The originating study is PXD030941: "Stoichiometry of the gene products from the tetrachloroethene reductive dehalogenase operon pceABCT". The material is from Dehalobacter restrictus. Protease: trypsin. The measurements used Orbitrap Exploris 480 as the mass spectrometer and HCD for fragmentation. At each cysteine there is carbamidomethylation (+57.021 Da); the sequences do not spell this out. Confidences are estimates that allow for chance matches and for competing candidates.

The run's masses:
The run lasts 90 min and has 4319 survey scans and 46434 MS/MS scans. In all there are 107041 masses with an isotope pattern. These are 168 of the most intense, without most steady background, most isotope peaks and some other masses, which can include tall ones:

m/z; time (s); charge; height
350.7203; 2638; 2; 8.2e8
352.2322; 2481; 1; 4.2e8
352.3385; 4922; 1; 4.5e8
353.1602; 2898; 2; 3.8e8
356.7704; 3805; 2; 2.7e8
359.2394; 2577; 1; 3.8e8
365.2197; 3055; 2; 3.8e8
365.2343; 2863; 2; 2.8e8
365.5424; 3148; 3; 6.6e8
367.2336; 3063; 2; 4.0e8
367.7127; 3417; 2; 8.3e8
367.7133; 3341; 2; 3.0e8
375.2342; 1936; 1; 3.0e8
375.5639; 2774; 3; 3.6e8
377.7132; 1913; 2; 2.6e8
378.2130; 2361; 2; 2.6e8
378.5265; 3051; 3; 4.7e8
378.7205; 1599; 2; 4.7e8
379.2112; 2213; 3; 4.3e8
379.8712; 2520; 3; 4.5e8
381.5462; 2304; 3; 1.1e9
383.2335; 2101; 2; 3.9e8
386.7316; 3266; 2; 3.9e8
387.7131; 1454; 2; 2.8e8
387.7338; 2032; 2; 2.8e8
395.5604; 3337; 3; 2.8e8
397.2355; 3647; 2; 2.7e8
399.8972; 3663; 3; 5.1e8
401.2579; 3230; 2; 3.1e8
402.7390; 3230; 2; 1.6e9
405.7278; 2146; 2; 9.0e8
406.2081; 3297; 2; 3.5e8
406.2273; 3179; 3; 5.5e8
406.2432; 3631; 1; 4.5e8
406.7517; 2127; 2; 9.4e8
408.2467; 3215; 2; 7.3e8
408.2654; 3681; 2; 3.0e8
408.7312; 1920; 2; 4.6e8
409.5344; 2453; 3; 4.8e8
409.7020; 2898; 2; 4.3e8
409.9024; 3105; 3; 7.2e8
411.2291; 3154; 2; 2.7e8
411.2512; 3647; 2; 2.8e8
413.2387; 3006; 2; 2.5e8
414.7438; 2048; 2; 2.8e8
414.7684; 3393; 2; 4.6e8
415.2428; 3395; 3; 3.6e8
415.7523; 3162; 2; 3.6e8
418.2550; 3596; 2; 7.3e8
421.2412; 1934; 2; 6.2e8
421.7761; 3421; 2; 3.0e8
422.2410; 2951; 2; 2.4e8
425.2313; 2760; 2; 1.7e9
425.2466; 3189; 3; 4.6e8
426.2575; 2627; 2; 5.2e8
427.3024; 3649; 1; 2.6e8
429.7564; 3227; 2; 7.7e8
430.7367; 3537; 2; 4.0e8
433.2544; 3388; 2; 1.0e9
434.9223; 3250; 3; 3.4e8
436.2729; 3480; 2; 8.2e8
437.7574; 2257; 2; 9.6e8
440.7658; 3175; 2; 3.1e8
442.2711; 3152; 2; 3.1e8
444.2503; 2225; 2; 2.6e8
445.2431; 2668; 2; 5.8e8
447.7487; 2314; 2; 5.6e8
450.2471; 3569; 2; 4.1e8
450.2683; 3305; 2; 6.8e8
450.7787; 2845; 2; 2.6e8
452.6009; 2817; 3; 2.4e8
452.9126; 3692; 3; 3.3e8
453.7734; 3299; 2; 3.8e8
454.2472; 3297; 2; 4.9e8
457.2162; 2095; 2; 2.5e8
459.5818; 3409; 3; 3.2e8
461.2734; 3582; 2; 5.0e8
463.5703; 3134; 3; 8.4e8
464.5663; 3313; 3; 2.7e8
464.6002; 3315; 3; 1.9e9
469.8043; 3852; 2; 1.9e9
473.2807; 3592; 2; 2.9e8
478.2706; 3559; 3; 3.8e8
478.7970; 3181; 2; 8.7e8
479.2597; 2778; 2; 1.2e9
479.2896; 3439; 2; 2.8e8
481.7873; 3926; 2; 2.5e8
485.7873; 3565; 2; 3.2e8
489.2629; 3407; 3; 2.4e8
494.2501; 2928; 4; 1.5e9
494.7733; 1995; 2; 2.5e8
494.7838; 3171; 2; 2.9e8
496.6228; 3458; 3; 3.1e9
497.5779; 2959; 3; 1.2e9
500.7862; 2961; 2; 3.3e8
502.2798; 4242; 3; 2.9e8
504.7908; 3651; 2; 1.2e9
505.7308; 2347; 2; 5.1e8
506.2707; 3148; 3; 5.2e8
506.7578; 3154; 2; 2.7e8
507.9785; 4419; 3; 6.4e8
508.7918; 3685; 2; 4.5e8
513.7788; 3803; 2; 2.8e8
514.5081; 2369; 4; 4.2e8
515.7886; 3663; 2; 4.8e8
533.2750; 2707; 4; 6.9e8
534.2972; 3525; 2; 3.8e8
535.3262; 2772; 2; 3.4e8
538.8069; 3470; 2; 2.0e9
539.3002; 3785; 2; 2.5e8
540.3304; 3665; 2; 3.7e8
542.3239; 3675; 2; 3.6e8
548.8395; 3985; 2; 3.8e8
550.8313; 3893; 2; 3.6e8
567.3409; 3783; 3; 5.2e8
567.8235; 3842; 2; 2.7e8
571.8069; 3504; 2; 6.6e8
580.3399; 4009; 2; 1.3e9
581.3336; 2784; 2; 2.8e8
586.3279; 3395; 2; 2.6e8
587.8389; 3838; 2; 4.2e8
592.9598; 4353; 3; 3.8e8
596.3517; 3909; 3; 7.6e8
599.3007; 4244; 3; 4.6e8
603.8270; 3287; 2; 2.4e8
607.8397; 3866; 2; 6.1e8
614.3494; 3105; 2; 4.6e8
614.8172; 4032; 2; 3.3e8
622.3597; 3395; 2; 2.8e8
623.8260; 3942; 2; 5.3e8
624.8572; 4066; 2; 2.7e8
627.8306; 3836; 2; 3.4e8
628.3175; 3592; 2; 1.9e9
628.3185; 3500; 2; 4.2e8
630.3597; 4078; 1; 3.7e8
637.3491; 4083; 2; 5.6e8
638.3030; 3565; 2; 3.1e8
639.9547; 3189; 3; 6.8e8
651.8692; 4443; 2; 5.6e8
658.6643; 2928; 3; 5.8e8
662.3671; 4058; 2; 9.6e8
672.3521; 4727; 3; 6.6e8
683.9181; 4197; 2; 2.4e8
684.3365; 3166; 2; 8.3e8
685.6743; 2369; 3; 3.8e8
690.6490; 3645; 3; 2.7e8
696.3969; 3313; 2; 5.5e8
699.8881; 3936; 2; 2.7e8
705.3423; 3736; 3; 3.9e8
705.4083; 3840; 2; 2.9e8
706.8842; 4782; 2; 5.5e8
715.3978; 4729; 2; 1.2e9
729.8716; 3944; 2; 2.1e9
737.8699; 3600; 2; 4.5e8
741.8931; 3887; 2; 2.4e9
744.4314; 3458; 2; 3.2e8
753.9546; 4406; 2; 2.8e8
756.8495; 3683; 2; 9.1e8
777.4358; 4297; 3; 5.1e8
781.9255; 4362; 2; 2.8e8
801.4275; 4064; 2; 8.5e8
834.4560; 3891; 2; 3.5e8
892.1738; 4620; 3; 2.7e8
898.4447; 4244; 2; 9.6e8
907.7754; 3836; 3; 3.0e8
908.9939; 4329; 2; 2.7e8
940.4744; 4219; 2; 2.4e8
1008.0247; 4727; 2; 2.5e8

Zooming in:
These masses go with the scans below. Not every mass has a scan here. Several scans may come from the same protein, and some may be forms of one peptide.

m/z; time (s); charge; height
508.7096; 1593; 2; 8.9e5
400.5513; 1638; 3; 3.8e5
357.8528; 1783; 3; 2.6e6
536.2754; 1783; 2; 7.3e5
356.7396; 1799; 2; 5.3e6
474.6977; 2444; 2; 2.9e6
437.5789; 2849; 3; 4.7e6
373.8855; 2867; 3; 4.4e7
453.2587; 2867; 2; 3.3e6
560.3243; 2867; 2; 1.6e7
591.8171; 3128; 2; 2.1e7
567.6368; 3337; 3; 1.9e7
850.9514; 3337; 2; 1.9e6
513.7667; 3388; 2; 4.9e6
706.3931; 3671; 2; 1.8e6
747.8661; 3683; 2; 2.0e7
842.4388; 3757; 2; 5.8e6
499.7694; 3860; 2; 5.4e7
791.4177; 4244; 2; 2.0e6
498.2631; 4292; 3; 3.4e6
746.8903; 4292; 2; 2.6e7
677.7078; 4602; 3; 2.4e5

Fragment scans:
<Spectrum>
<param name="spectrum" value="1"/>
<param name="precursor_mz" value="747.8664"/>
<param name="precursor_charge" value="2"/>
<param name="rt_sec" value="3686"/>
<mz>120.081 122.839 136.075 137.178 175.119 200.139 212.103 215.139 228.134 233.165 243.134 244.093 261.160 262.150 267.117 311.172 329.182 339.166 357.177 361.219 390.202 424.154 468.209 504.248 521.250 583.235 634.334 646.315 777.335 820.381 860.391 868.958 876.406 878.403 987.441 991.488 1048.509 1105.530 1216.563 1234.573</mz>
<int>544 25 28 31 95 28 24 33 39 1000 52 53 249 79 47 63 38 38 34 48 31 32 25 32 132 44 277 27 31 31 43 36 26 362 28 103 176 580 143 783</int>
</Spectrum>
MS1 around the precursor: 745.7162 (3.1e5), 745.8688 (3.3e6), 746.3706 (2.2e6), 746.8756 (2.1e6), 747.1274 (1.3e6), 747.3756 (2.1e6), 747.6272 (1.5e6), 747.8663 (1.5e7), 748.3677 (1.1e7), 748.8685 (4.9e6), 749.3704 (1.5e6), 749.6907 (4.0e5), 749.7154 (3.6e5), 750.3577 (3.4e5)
Annotation:
y1+: 175.12
y2+: 262.15
y3+: 361.22
y4+: 521.25
y5+: 634.33
y7+: 878.40
y8+: 991.49
y9+: 1048.51
y10+: 1105.53
y11+: 1234.57
b2+: 261.16
b3+: 390.20
b5+: 504.25
y7-H2O+: 860.39
y11-H2O+: 1216.56
a2+: 233.17
internal IE-CO: 215.14
internal GGL: 228.13
internal IE: 243.13
internal EGG: 244.09
internal IEGG: 357.18
imm. F: 120.08
Peptide candidates:
#1 FIEGGLEDLCVSR | 0.99

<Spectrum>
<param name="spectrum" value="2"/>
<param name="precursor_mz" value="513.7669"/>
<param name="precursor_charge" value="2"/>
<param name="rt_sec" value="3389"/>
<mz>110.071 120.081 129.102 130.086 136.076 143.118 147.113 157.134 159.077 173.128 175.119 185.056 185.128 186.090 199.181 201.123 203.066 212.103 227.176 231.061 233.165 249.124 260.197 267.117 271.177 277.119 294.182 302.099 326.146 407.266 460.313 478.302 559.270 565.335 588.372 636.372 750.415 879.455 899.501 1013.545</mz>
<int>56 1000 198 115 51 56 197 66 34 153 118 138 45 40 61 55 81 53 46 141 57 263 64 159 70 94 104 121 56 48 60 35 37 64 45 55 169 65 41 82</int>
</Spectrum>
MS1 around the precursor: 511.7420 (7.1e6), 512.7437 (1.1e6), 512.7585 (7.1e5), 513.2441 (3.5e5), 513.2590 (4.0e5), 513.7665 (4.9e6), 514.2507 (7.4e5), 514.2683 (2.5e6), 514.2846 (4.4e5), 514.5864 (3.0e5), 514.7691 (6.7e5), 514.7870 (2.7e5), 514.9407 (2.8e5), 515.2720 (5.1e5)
Annotation:
y1+: 147.11
y2+: 294.18
y3+: 407.27
y4+: 478.30
y5+: 565.34
y6+: 636.37
y7+: 750.42
y8+: 879.46
b2+: 277.12
y1-H2O+: 129.10
y1-NH3+: 130.09
a2+: 249.12
internal AL-CO: 157.13
internal AS: 159.08
internal AL: 185.13
imm. F: 120.08
Peptide candidates:
#1 FENASALFK | 0.99

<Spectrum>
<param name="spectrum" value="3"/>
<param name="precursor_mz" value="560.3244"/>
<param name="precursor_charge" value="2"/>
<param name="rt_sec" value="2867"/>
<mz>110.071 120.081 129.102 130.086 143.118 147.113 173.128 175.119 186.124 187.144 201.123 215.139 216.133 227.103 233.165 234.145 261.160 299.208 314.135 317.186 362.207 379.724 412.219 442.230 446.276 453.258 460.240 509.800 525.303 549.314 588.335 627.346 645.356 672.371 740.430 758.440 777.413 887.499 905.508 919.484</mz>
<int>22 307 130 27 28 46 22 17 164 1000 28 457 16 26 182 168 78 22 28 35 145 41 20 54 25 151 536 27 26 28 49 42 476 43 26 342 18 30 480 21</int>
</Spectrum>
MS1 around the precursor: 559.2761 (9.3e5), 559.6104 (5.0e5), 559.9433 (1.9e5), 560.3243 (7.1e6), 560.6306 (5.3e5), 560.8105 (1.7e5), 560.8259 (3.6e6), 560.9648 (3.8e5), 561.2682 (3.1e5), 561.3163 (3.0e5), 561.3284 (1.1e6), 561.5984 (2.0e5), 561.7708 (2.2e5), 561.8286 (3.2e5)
Annotation:
y1+: 147.11
y2+: 234.15
y4+: 460.24
y5+: 588.34
y6+: 645.36
y7+: 758.44
y7++: 379.72
y8+: 905.51
y8++: 453.26
y9++: 509.80
b2+: 215.14
b3+: 362.21
y1-H2O+: 129.10
y1-NH3+: 130.09
y2-H2O+: 216.13
y4-H2O+: 442.23
y6-H2O+: 627.35
y8-H2O+: 887.50
b7-NH3+: 740.43
a2+: 187.14
internal GK: 186.12
internal PE: 227.10
internal LF-CO: 233.17
internal LF: 261.16
internal LGK: 299.21
internal PES: 314.14
internal GKPE: 412.22
internal FLGK: 446.28
imm. F: 120.08
Peptide candidates:
#1 TLFLGKPESK | 0.99

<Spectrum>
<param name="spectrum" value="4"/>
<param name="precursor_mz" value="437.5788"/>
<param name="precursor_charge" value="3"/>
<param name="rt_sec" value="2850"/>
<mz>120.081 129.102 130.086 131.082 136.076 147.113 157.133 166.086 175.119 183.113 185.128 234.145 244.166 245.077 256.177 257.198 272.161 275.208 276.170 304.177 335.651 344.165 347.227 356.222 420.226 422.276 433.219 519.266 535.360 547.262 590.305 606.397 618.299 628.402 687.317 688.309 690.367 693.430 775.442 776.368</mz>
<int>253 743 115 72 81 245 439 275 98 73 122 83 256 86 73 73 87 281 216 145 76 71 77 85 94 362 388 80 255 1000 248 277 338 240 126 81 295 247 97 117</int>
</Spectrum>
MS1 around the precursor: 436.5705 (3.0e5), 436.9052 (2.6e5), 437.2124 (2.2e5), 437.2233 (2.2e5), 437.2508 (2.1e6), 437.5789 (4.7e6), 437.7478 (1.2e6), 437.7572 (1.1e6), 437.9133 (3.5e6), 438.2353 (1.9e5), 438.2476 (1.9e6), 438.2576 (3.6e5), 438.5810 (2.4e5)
Annotation:
y1+: 147.11
y2+: 275.21
y3+: 422.28
y4+: 535.36
y5+: 606.40
y6+: 693.43
b2+: 304.18
b3+: 433.22
b4+: 547.26
b5+: 618.30
b7+: 776.37
y1-H2O+: 129.10
y1-NH3+: 130.09
y2-H2O+: 257.20
b6-H2O+: 687.32
b6-NH3+: 688.31
b6-H2O++: 344.17
a4+: 519.27
a5+: 590.31
internal AL-CO: 157.13
internal AL: 185.13
internal SAL: 272.16
internal FK: 276.17
imm. F: 120.08
Peptide candidates:
#1 RFENASALFKK | 0.99

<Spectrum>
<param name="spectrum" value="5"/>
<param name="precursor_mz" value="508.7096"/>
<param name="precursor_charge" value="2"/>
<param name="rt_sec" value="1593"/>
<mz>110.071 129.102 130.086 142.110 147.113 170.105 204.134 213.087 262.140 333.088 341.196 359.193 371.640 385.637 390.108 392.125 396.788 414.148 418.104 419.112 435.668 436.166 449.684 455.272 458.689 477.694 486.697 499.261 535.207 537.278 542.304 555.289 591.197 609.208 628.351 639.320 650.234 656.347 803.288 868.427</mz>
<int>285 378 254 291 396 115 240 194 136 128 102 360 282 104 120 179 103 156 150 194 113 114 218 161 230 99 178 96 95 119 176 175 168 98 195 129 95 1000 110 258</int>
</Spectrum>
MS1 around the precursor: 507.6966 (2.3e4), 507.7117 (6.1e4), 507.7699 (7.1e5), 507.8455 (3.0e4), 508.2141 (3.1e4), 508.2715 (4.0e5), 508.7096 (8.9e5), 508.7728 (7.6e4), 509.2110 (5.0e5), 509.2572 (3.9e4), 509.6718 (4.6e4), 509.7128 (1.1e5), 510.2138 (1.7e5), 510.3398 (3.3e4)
Annotation: none
Peptide candidates: not identified
A peptide near this m/z would explain some peaks: RQAVSNPDK [z=2] - y1+ 147.11, y2+ 262.14, y3+ 359.19, b4+ 455.27, b5+ 542.30, b6+ 656.35, b8+ 868.43

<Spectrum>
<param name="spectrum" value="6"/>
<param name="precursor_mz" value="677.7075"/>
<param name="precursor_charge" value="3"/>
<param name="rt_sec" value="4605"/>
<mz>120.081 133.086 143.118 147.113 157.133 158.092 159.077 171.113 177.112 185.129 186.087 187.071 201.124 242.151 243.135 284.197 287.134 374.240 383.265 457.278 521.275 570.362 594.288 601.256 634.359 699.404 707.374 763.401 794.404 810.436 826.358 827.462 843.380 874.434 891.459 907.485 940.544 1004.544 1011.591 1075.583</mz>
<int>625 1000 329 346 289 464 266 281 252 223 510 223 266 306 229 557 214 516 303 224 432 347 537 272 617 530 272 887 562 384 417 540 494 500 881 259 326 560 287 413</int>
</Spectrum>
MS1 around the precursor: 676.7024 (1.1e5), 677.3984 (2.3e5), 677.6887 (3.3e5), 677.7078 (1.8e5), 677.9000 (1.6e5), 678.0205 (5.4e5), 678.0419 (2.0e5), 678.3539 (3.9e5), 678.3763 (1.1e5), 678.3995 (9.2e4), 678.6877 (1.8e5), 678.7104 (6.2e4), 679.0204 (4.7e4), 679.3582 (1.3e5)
Annotation:
y1+: 147.11
y5+: 594.29
y6+: 707.37
y7+: 794.40
y8+: 907.49
b2+: 171.11
b3+: 284.20
b4+: 383.27
a2+: 143.12
imm. F: 120.08
Peptide candidates:
#1 GLIVIGIEEEALSLGDFQK | 0.90

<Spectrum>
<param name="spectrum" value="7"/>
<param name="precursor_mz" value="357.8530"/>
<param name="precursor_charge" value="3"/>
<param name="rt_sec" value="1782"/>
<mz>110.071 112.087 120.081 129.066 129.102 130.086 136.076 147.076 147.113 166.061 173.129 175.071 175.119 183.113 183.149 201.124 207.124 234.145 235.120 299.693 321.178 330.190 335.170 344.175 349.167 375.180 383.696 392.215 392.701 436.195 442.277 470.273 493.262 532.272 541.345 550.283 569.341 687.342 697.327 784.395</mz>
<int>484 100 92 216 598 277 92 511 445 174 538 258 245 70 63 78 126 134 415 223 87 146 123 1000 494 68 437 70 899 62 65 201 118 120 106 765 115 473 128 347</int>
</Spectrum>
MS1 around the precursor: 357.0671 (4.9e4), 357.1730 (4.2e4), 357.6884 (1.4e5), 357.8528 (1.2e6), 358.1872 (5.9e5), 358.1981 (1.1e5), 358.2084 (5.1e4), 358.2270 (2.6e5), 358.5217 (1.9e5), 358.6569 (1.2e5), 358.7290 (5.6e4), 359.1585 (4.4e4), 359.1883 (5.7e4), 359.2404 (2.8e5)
Annotation:
y1+: 147.11
y2+: 234.15
y3+: 321.18
y4+: 392.22
y5+: 493.26
y6+: 550.28
y7+: 687.34
y7++: 344.18
y8+: 784.40
y8++: 392.70
b2+: 175.07
y1-H2O+: 129.10
y1-NH3+: 130.09
y6-H2O+: 532.27
y7-H2O++: 335.17
y8-H2O++: 383.70
a2+: 147.08
internal SL-CO: 173.13
internal SL-H2O: 183.11
internal SL: 201.12
internal PH-CO: 207.12
internal PH: 235.12
imm. H: 110.07
Peptide candidates:
#1 SSLPHGTASSK | 0.99

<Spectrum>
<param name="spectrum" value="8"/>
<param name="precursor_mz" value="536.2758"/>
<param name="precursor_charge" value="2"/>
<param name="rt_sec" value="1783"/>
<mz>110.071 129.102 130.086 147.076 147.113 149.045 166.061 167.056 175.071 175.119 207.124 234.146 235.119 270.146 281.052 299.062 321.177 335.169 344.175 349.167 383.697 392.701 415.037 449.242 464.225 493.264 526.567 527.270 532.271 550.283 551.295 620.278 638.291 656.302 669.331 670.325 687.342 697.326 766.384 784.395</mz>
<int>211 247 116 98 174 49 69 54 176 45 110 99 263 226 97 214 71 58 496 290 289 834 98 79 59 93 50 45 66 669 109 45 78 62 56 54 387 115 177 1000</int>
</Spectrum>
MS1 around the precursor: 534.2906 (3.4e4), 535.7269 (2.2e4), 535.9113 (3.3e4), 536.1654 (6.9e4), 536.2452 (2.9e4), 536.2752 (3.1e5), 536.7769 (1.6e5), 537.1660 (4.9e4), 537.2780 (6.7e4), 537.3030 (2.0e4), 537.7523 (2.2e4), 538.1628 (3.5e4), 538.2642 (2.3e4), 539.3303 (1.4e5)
The same neutral mass as scan 7, at another charge and at about the same time. The peaks in common include scan 7's y2+, y3+, y5+, y6+, y7+, y7++, y8+ and y8++.
Annotation:
y1+: 147.11
y2+: 234.15
y3+: 321.18
y5+: 493.26
y6+: 550.28
y7+: 687.34
y7++: 344.18
y8+: 784.40
y8++: 392.70
y9++: 449.24
b2+: 175.07
y1-H2O+: 129.10
y1-NH3+: 130.09
y6-H2O+: 532.27
y7-H2O+: 669.33
y7-H2O++: 335.17
y8-H2O+: 766.38
y8-H2O++: 383.70
b3-H2O+: 270.15
a2+: 147.08
parent-H2O++: 527.27
internal PH-CO: 207.12
internal PH: 235.12
internal PHGTA: 464.23
imm. H: 110.07
Peptide candidates:
#1 SSLPHGTASSK | 0.99

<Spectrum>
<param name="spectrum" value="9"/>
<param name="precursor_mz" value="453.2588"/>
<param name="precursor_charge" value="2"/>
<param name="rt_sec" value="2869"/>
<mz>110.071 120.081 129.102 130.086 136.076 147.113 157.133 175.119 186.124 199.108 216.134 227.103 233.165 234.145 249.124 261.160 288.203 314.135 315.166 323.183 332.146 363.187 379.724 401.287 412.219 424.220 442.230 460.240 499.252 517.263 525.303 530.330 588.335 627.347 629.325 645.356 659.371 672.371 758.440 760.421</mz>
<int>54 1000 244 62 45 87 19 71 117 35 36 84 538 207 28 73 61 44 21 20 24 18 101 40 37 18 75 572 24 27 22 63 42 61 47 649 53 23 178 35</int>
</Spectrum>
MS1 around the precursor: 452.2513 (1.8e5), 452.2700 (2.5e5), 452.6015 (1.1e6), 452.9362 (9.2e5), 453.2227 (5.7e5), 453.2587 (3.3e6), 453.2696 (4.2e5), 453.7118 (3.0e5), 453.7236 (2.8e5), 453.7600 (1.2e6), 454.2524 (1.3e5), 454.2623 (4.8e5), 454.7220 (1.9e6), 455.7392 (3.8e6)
Against scan 3, this peptide measures about 214.13 Da lighter. The two peak together, so the shorter may have broken off the longer in the ion source. Recurring here: that scan's y1+, y2+, y4+, y5+, y6+, y7+ and y7++.
Annotation:
y1+: 147.11
y2+: 234.15
y3+: 363.19
y4+: 460.24
y5+: 588.34
y6+: 645.36
y6++: 323.18
y7+: 758.44
y7++: 379.72
b2+: 261.16
b6+: 672.37
y1-H2O+: 129.10
y1-NH3+: 130.09
y2-H2O+: 216.13
y4-H2O+: 442.23
y6-H2O+: 627.35
a2+: 233.17
internal GK: 186.12
internal PE-CO: 199.11
internal PE: 227.10
internal PES: 314.14
internal GKPE: 412.22
imm. F: 120.08
Peptide candidates:
#1 FLGKPESK | 0.99

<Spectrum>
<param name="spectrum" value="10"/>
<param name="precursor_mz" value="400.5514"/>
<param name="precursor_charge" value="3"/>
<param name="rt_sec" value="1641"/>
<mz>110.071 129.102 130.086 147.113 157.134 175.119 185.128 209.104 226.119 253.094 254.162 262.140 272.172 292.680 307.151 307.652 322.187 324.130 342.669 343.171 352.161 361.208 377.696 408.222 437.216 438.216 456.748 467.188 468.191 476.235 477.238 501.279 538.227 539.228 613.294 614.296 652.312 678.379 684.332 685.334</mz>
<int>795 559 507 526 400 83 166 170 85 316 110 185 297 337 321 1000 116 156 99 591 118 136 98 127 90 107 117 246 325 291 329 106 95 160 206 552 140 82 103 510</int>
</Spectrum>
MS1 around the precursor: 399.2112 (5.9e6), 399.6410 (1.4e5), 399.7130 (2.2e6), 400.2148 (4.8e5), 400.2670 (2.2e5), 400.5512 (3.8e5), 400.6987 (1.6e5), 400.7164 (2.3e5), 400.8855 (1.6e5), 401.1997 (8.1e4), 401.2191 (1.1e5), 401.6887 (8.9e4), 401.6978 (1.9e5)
Against scan 7, the neutral mass is about 128.10 Da heavier. Recurring here: that scan's y1+. Moved by the same mass, divided by the ion's charge: scan 7's y6+ to 678.38 (y7+ here), y7++ to 408.22 (y8++ here), y8++ to 456.75 (y9++ here).
Annotation:
y1+: 147.11
y7+: 678.38
y8++: 408.22
y9++: 456.75
y1-H2O+: 129.10
y1-NH3+: 130.09
imm. H: 110.07
Peptide candidates:
#1 SSLPHGTASSKK | 0.85
Likely interfering peptide: LAHDVDK [z=2] - b2+ 185.13, y2+ 262.14, b3+ 322.19, y3+ 361.21, b4+ 437.22, y4+ 476.24, y5+ 613.29, y6+ 684.33

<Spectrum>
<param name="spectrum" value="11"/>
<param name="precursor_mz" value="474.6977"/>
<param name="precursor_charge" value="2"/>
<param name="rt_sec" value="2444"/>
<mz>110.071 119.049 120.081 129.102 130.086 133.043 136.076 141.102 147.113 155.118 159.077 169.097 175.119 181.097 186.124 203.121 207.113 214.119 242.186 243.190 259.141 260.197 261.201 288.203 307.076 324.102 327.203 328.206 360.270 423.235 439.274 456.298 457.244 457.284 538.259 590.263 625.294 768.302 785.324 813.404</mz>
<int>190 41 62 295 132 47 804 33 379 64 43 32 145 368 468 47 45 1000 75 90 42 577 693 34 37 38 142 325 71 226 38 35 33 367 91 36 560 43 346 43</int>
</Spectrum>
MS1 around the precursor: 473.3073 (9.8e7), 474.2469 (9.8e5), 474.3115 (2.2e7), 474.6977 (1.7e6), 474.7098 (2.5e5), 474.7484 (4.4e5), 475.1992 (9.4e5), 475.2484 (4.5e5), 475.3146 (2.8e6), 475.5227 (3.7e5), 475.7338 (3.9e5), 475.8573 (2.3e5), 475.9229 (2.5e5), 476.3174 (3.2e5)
Annotation:
y1+: 175.12
y3+: 423.24
y4+: 538.26
y5+: 625.29
y6+: 785.32
b2+: 324.10
y2-NH3+: 259.14
y6-NH3+: 768.30
imm. F: 120.08
imm. C(cam): 133.04
imm. Y: 136.08
Peptide candidates:
#1 YCSDFTR | 0.99

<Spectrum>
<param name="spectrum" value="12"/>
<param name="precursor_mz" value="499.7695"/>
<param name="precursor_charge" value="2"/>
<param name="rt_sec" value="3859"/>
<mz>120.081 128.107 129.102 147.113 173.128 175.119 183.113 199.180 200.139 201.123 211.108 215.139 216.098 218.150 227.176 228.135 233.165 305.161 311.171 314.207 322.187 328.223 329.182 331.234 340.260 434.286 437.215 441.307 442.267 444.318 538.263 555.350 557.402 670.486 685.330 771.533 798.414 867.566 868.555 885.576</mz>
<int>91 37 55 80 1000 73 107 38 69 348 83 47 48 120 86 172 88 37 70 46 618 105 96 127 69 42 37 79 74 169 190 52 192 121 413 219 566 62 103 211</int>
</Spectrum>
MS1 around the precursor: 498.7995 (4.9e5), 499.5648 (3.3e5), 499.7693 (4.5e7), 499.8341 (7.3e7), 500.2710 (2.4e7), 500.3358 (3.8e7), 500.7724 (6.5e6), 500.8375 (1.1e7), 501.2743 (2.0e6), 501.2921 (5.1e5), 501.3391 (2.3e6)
Annotation:
y1+: 175.12
y2+: 322.19
y3+: 437.22
y4+: 538.26
y5+: 685.33
y6+: 798.41
b2+: 201.12
b3+: 314.21
y2-NH3+: 305.16
b2-H2O+: 183.11
a2+: 173.13
internal IL-CO: 199.18
internal IL: 227.18
imm. F: 120.08
Peptide candidates:
#1 SILFTDFR | 0.95

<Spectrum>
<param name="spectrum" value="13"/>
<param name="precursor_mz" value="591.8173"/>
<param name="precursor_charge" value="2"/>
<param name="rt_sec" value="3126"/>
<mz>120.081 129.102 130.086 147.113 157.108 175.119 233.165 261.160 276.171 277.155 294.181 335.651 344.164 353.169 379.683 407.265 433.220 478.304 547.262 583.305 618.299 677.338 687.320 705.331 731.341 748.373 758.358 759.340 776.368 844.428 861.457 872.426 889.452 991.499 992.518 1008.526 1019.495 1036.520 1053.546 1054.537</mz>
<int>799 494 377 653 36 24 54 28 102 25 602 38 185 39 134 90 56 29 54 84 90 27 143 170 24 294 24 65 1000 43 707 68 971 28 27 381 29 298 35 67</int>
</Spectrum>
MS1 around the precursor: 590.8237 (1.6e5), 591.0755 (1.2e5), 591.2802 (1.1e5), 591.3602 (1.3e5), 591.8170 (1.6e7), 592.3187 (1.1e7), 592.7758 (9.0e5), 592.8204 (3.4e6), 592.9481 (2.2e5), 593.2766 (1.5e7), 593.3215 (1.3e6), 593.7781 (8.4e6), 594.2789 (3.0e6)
Relative to scan 4, the neutral mass is about 128.09 Da lighter. The peaks in common include that scan's b3+, b4+, b5+, b7+ and y1+. Shifted by that mass: scan 4's y3+ to 294.18 (y2+ here), y4+ to 407.27 (y3+ here), y5+ to 478.30 (y4+ here).
Annotation:
y1+: 147.11
y2+: 294.18
y3+: 407.27
y4+: 478.30
b3+: 433.22
b4+: 547.26
b5+: 618.30
b6+: 705.33
b6++: 353.17
b7+: 776.37
b8+: 889.45
b9+: 1036.52
y1-H2O+: 129.10
y1-NH3+: 130.09
y2-H2O+: 276.17
y2-NH3+: 277.16
b6-H2O+: 687.32
b6-H2O++: 344.16
b7-H2O+: 758.36
b7-NH3+: 759.34
b7-H2O++: 379.68
b8-NH3+: 872.43
b9-NH3+: 1019.50
a6+: 677.34
a7+: 748.37
a8+: 861.46
a9+: 1008.53
parent-NH3++: 583.31
internal LF-CO: 233.17
internal LF: 261.16
imm. F: 120.08
Peptide candidates:
#1 RFENASALFK | 0.99

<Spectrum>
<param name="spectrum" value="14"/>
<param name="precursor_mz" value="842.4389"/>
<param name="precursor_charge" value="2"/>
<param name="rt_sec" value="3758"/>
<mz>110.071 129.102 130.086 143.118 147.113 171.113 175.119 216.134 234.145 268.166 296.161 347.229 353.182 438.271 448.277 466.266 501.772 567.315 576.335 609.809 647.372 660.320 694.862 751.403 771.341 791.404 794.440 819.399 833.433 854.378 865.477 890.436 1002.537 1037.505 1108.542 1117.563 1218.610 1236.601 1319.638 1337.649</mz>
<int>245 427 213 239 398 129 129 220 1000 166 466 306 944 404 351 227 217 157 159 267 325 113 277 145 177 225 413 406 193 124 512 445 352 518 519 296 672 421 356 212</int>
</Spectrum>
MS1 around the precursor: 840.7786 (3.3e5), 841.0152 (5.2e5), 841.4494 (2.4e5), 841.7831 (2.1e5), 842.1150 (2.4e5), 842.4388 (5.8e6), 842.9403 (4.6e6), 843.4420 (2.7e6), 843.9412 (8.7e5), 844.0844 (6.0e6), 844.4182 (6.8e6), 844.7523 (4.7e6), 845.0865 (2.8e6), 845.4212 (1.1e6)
Annotation:
y1+: 147.11
y2+: 234.15
y3+: 347.23
y4+: 448.28
y5+: 576.34
y6+: 647.37
y7+: 794.44
y8+: 865.48
y9+: 1002.54
y9++: 501.77
y10+: 1117.56
y11+: 1218.61
y11++: 609.81
y13++: 694.86
y14++: 751.40
b3+: 296.16
b4+: 353.18
b5+: 466.27
b6+: 567.32
b8+: 819.40
b9+: 890.44
b10+: 1037.51
b11+: 1108.54
b12+: 1236.60
b13+: 1337.65
y1-H2O+: 129.10
y1-NH3+: 130.09
y2-H2O+: 216.13
b13-H2O+: 1319.64
b13-H2O++: 660.32
a3+: 268.17
a5+: 438.27
a8+: 791.40
parent-H2O++: 833.43
internal IG-CO: 143.12
internal IG: 171.11
imm. H: 110.07
Peptide candidates:
#1 (pyro)-QAIGITDHAFAQTLSK | 0.99

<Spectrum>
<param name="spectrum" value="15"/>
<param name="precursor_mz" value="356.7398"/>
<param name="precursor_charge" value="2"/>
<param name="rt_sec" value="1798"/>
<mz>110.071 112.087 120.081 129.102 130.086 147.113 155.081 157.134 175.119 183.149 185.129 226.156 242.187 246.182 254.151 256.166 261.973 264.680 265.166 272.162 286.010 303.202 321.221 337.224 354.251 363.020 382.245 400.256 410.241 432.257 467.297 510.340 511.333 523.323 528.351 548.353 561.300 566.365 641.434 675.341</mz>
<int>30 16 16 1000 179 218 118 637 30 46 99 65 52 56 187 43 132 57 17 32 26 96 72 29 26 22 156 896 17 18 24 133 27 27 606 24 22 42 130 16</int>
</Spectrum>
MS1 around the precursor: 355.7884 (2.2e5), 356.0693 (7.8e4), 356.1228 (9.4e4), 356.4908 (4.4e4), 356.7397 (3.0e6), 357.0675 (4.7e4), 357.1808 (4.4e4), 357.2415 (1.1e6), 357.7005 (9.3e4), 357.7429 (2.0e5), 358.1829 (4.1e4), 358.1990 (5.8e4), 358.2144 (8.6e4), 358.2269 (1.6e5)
Annotation:
y1+: 147.11
y2+: 246.18
y3+: 303.20
y4+: 400.26
y5+: 528.35
y5++: 264.68
y6+: 641.43
y6++: 321.22
b2+: 185.13
b5+: 467.30
b6+: 566.37
y1-H2O+: 129.10
y1-NH3+: 130.09
y4-H2O+: 382.25
y5-NH3++: 256.17
b6-H2O+: 548.35
a2+: 157.13
internal PG: 155.08
internal KP: 226.16
internal LK: 242.19
internal PGV: 254.15
Peptide candidates:
#1 ALKPGVK | 0.99

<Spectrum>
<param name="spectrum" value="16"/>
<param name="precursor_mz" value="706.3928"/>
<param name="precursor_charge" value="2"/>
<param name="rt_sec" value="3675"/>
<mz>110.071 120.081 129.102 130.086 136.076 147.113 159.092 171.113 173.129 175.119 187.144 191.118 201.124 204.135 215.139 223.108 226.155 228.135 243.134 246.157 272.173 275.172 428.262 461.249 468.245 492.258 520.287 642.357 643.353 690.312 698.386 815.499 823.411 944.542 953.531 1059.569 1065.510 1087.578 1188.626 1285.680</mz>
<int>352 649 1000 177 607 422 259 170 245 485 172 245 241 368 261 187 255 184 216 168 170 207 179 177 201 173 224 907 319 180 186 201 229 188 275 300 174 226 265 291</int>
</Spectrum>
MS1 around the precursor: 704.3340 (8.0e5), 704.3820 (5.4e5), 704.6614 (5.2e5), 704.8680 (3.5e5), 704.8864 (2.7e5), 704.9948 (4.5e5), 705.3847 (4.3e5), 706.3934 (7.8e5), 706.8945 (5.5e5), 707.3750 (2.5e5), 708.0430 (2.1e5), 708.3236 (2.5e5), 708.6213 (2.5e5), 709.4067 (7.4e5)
Annotation:
y1+: 175.12
y7+: 815.50
y8+: 944.54
y9+: 1059.57
b4+: 468.25
Peptide candidates:
#1 (pyro)-QIKDETEIALIR | 0.90

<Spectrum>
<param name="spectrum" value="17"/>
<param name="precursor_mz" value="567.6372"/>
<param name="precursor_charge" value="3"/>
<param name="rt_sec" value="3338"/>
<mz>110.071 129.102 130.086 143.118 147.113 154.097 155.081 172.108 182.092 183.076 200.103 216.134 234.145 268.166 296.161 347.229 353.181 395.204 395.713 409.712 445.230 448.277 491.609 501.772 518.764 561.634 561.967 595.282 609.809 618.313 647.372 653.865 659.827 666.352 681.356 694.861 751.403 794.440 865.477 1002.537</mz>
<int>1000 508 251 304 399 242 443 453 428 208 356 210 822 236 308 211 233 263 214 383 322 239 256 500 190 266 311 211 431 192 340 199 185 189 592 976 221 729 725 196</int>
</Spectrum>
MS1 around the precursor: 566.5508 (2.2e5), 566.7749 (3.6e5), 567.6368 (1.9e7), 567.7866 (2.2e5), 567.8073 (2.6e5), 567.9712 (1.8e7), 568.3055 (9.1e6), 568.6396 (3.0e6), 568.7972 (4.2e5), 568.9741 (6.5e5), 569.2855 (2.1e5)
Relative to scan 14, the neutral mass is about 17.03 Da heavier. The peaks in common include scan 14's y6+, y7+, y8+, y9+, y9++, y11++, y13++ and y14++.
Annotation:
y1+: 147.11
y2+: 234.15
y3+: 347.23
y4+: 448.28
y6+: 647.37
y7+: 794.44
y8+: 865.48
y9+: 1002.54
y9++: 501.77
y11++: 609.81
y12++: 666.35
y13++: 694.86
y14++: 751.40
b2+: 200.10
y1-H2O+: 129.10
y1-NH3+: 130.09
y2-H2O+: 216.13
b2-H2O+: 182.09
b2-NH3+: 183.08
b3-NH3+: 296.16
b4-NH3+: 353.18
b7-H2O+: 681.36
b8-H2O++: 409.71
b9-H2O++: 445.23
b10-H2O++: 518.76
b12-H2O++: 618.31
a2+: 172.11
parent-H2O+++: 561.63
parent-NH3+++: 561.97
imm. H: 110.07
Peptide candidates:
#1 QAIGITDHAFAQTLSK | 0.99

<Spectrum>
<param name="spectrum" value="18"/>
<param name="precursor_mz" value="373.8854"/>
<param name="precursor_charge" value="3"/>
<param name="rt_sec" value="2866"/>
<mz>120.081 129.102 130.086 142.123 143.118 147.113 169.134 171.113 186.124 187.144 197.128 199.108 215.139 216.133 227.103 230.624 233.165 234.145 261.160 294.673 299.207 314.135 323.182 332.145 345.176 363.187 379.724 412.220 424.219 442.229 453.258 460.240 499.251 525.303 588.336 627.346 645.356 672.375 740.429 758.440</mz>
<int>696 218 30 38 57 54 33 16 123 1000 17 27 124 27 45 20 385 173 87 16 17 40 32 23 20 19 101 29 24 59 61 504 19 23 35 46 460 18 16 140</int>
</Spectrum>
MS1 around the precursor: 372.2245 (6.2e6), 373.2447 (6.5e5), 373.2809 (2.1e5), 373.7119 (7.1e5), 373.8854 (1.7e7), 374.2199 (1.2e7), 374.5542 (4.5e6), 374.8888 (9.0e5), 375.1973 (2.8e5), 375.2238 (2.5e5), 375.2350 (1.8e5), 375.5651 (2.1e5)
The same neutral mass as scan 3, at another charge and at about the same time. Shared peaks include scan 3's y1+, y2+, y4+, y5+, y6+, y7+, y7++ and y8++.
Annotation:
y1+: 147.11
y2+: 234.15
y3+: 363.19
y4+: 460.24
y4++: 230.62
y5+: 588.34
y5++: 294.67
y6+: 645.36
y6++: 323.18
y7+: 758.44
y7++: 379.72
y8++: 453.26
b2+: 215.14
y1-H2O+: 129.10
y1-NH3+: 130.09
y2-H2O+: 216.13
y3-H2O+: 345.18
y4-H2O+: 442.23
y6-H2O+: 627.35
b2-H2O+: 197.13
b7-NH3+: 740.43
a2+: 187.14
internal LG-CO: 143.12
internal LG: 171.11
internal GK: 186.12
internal PE-CO: 199.11
internal PE: 227.10
internal LF-CO: 233.17
internal LF: 261.16
internal LGK: 299.21
internal PES: 314.14
internal GKPE: 412.22
imm. F: 120.08
Peptide candidates:
#1 TLFLGKPESK | 0.99

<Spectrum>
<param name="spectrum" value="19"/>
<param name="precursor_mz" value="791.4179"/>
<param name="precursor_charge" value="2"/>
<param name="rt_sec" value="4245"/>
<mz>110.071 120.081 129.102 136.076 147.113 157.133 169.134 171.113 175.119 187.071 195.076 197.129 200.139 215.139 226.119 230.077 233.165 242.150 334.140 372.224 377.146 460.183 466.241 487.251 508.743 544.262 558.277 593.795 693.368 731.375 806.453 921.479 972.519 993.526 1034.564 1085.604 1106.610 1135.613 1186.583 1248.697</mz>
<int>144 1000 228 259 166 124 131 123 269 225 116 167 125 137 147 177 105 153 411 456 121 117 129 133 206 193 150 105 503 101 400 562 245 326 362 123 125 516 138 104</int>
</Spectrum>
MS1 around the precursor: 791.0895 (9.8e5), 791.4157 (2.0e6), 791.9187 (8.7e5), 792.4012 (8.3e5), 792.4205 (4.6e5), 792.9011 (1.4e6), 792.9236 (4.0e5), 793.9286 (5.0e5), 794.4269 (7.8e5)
Annotation:
y1+: 175.12
y3+: 466.24
y6+: 693.37
y7+: 806.45
y8+: 921.48
y9+: 1034.56
y10+: 1135.61
y11+: 1248.70
b2+: 187.07
b3+: 334.14
internal IG: 171.11
internal LT-H2O: 197.13
internal LT: 215.14
internal IGA: 242.15
imm. F: 120.08
imm. Y: 136.08
Peptide candidates:
#1 GEFLTLDIGAVYQR | 0.99

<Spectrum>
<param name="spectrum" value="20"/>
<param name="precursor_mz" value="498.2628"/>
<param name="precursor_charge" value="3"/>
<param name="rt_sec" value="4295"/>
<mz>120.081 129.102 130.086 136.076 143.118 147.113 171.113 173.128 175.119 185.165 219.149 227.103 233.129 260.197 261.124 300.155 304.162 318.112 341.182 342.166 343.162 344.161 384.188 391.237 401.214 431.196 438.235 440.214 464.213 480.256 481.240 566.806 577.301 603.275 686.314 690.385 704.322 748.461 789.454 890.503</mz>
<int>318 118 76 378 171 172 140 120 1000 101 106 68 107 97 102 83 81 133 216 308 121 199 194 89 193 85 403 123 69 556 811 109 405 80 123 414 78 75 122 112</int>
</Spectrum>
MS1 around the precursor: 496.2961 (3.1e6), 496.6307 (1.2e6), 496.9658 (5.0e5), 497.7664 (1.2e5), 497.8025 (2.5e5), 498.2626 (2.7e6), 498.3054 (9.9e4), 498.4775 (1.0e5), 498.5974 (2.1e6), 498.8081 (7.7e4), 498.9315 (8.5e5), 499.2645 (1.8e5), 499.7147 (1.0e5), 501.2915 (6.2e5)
Annotation:
y1+: 147.11
y2+: 260.20
y3+: 391.24
y5+: 577.30
y6+: 690.39
y7+: 789.45
y8+: 890.50
b2+: 171.11
b4+: 343.16
b5+: 440.21
b6+: 603.28
b7+: 704.32
y1-H2O+: 129.10
y1-NH3+: 130.09
y10-H2O++: 566.81
b7-H2O+: 686.31
a2+: 143.12
internal IGE: 300.16
internal GEM: 318.11
internal IGEM: 431.20
imm. Y: 136.08
Peptide candidates:
#1 VAGDPYTVIGEMLK | 0.99

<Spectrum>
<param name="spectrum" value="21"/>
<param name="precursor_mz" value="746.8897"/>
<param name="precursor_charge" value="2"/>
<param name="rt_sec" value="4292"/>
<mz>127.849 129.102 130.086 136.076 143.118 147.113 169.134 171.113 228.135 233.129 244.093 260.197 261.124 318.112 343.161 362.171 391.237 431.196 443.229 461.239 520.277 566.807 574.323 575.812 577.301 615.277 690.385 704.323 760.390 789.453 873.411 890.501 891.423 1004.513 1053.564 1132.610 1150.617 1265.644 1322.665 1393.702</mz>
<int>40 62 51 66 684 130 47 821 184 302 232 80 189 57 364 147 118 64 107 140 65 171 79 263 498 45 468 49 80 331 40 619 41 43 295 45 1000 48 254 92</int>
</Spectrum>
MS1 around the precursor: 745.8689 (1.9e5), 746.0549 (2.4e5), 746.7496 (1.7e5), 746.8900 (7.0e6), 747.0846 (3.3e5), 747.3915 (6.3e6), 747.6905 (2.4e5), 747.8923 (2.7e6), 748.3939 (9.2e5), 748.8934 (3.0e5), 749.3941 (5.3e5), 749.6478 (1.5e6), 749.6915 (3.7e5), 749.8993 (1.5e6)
Same neutral mass as scan 20, at another charge and at about the same time. Recurring here: that scan's b7+, y1+, y2+, y3+, y5+, y6+, y7+ and y8+.
Annotation:
y1+: 147.11
y2+: 260.20
y3+: 391.24
y4+: 520.28
y5+: 577.30
y6+: 690.39
y7+: 789.45
y8+: 890.50
y9+: 1053.56
y10+: 1150.62
y10++: 575.81
y11+: 1265.64
y12+: 1322.67
y13+: 1393.70
b2+: 171.11
b3+: 228.14
b4+: 343.16
b7+: 704.32
y1-H2O+: 129.10
y1-NH3+: 130.09
y10-H2O+: 1132.61
y10-H2O++: 566.81
a2+: 143.12
internal PY-CO: 233.13
internal AGD: 244.09
internal PY: 261.12
internal GEM: 318.11
internal PYT: 362.17
internal IGEM: 431.20
internal PYTV: 461.24
internal PYTVI: 574.32
imm. Y: 136.08
Peptide candidates:
#1 VAGDPYTVIGEMLK | 0.99

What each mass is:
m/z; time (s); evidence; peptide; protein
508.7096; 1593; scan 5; no label; -
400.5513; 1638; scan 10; SSLPHGTASSKK; M24 family metallopeptidase (A0A857DHJ2)
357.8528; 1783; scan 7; SSLPHGTASSK; M24 family metallopeptidase (A0A857DHJ2)
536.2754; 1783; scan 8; SSLPHGTASSK; M24 family metallopeptidase (A0A857DHJ2)
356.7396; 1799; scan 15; ALKPGVK; M24 family metallopeptidase (A0A857DHJ2)
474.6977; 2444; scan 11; YCSDFTR; M24 family metallopeptidase (A0A857DHJ2)
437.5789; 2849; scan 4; RFENASALFKK; M24 family metallopeptidase (A0A857DHJ2)
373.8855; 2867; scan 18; TLFLGKPESK; M24 family metallopeptidase (A0A857DHJ2)
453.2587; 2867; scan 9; FLGKPESK; M24 family metallopeptidase (A0A857DHJ2)
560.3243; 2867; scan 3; TLFLGKPESK; M24 family metallopeptidase (A0A857DHJ2)
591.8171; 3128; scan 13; RFENASALFK; M24 family metallopeptidase (A0A857DHJ2)
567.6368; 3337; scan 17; QAIGITDHAFAQTLSK; M24 family metallopeptidase (A0A857DHJ2)
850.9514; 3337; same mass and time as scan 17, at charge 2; QAIGITDHAFAQTLSK; M24 family metallopeptidase (A0A857DHJ2)
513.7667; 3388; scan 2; FENASALFK; M24 family metallopeptidase (A0A857DHJ2)
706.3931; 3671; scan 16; (pyro)-QIKDETEIALIR; M24 family metallopeptidase (A0A857DHJ2)
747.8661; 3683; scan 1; FIEGGLEDLCVSR; -
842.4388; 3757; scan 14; (pyro)-QAIGITDHAFAQTLSK; M24 family metallopeptidase (A0A857DHJ2)
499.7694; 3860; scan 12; SILFTDFR; M24 family metallopeptidase (A0A857DHJ2)
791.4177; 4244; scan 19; GEFLTLDIGAVYQR; M24 family metallopeptidase (A0A857DHJ2)
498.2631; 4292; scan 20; VAGDPYTVIGEMLK; M24 family metallopeptidase (A0A857DHJ2)
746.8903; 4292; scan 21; VAGDPYTVIGEMLK; M24 family metallopeptidase (A0A857DHJ2)
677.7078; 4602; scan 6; GLIVIGIEEEALSLGDFQK; M24 family metallopeptidase (A0A857DHJ2)

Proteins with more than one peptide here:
- Scans 2, 3, 4, 6, 7, 8, 9, 10, 11, 12, 13, 14, 15, 16, 17, 18, 19, 20 and 21: 15 peptides of M24 family metallopeptidase (GQ588_06830, A0A857DHJ2). These scans cover residues 46-53, 70-102, 111-121, 124-151, 189-200, 204-234 and 252-258 of its 352 residues.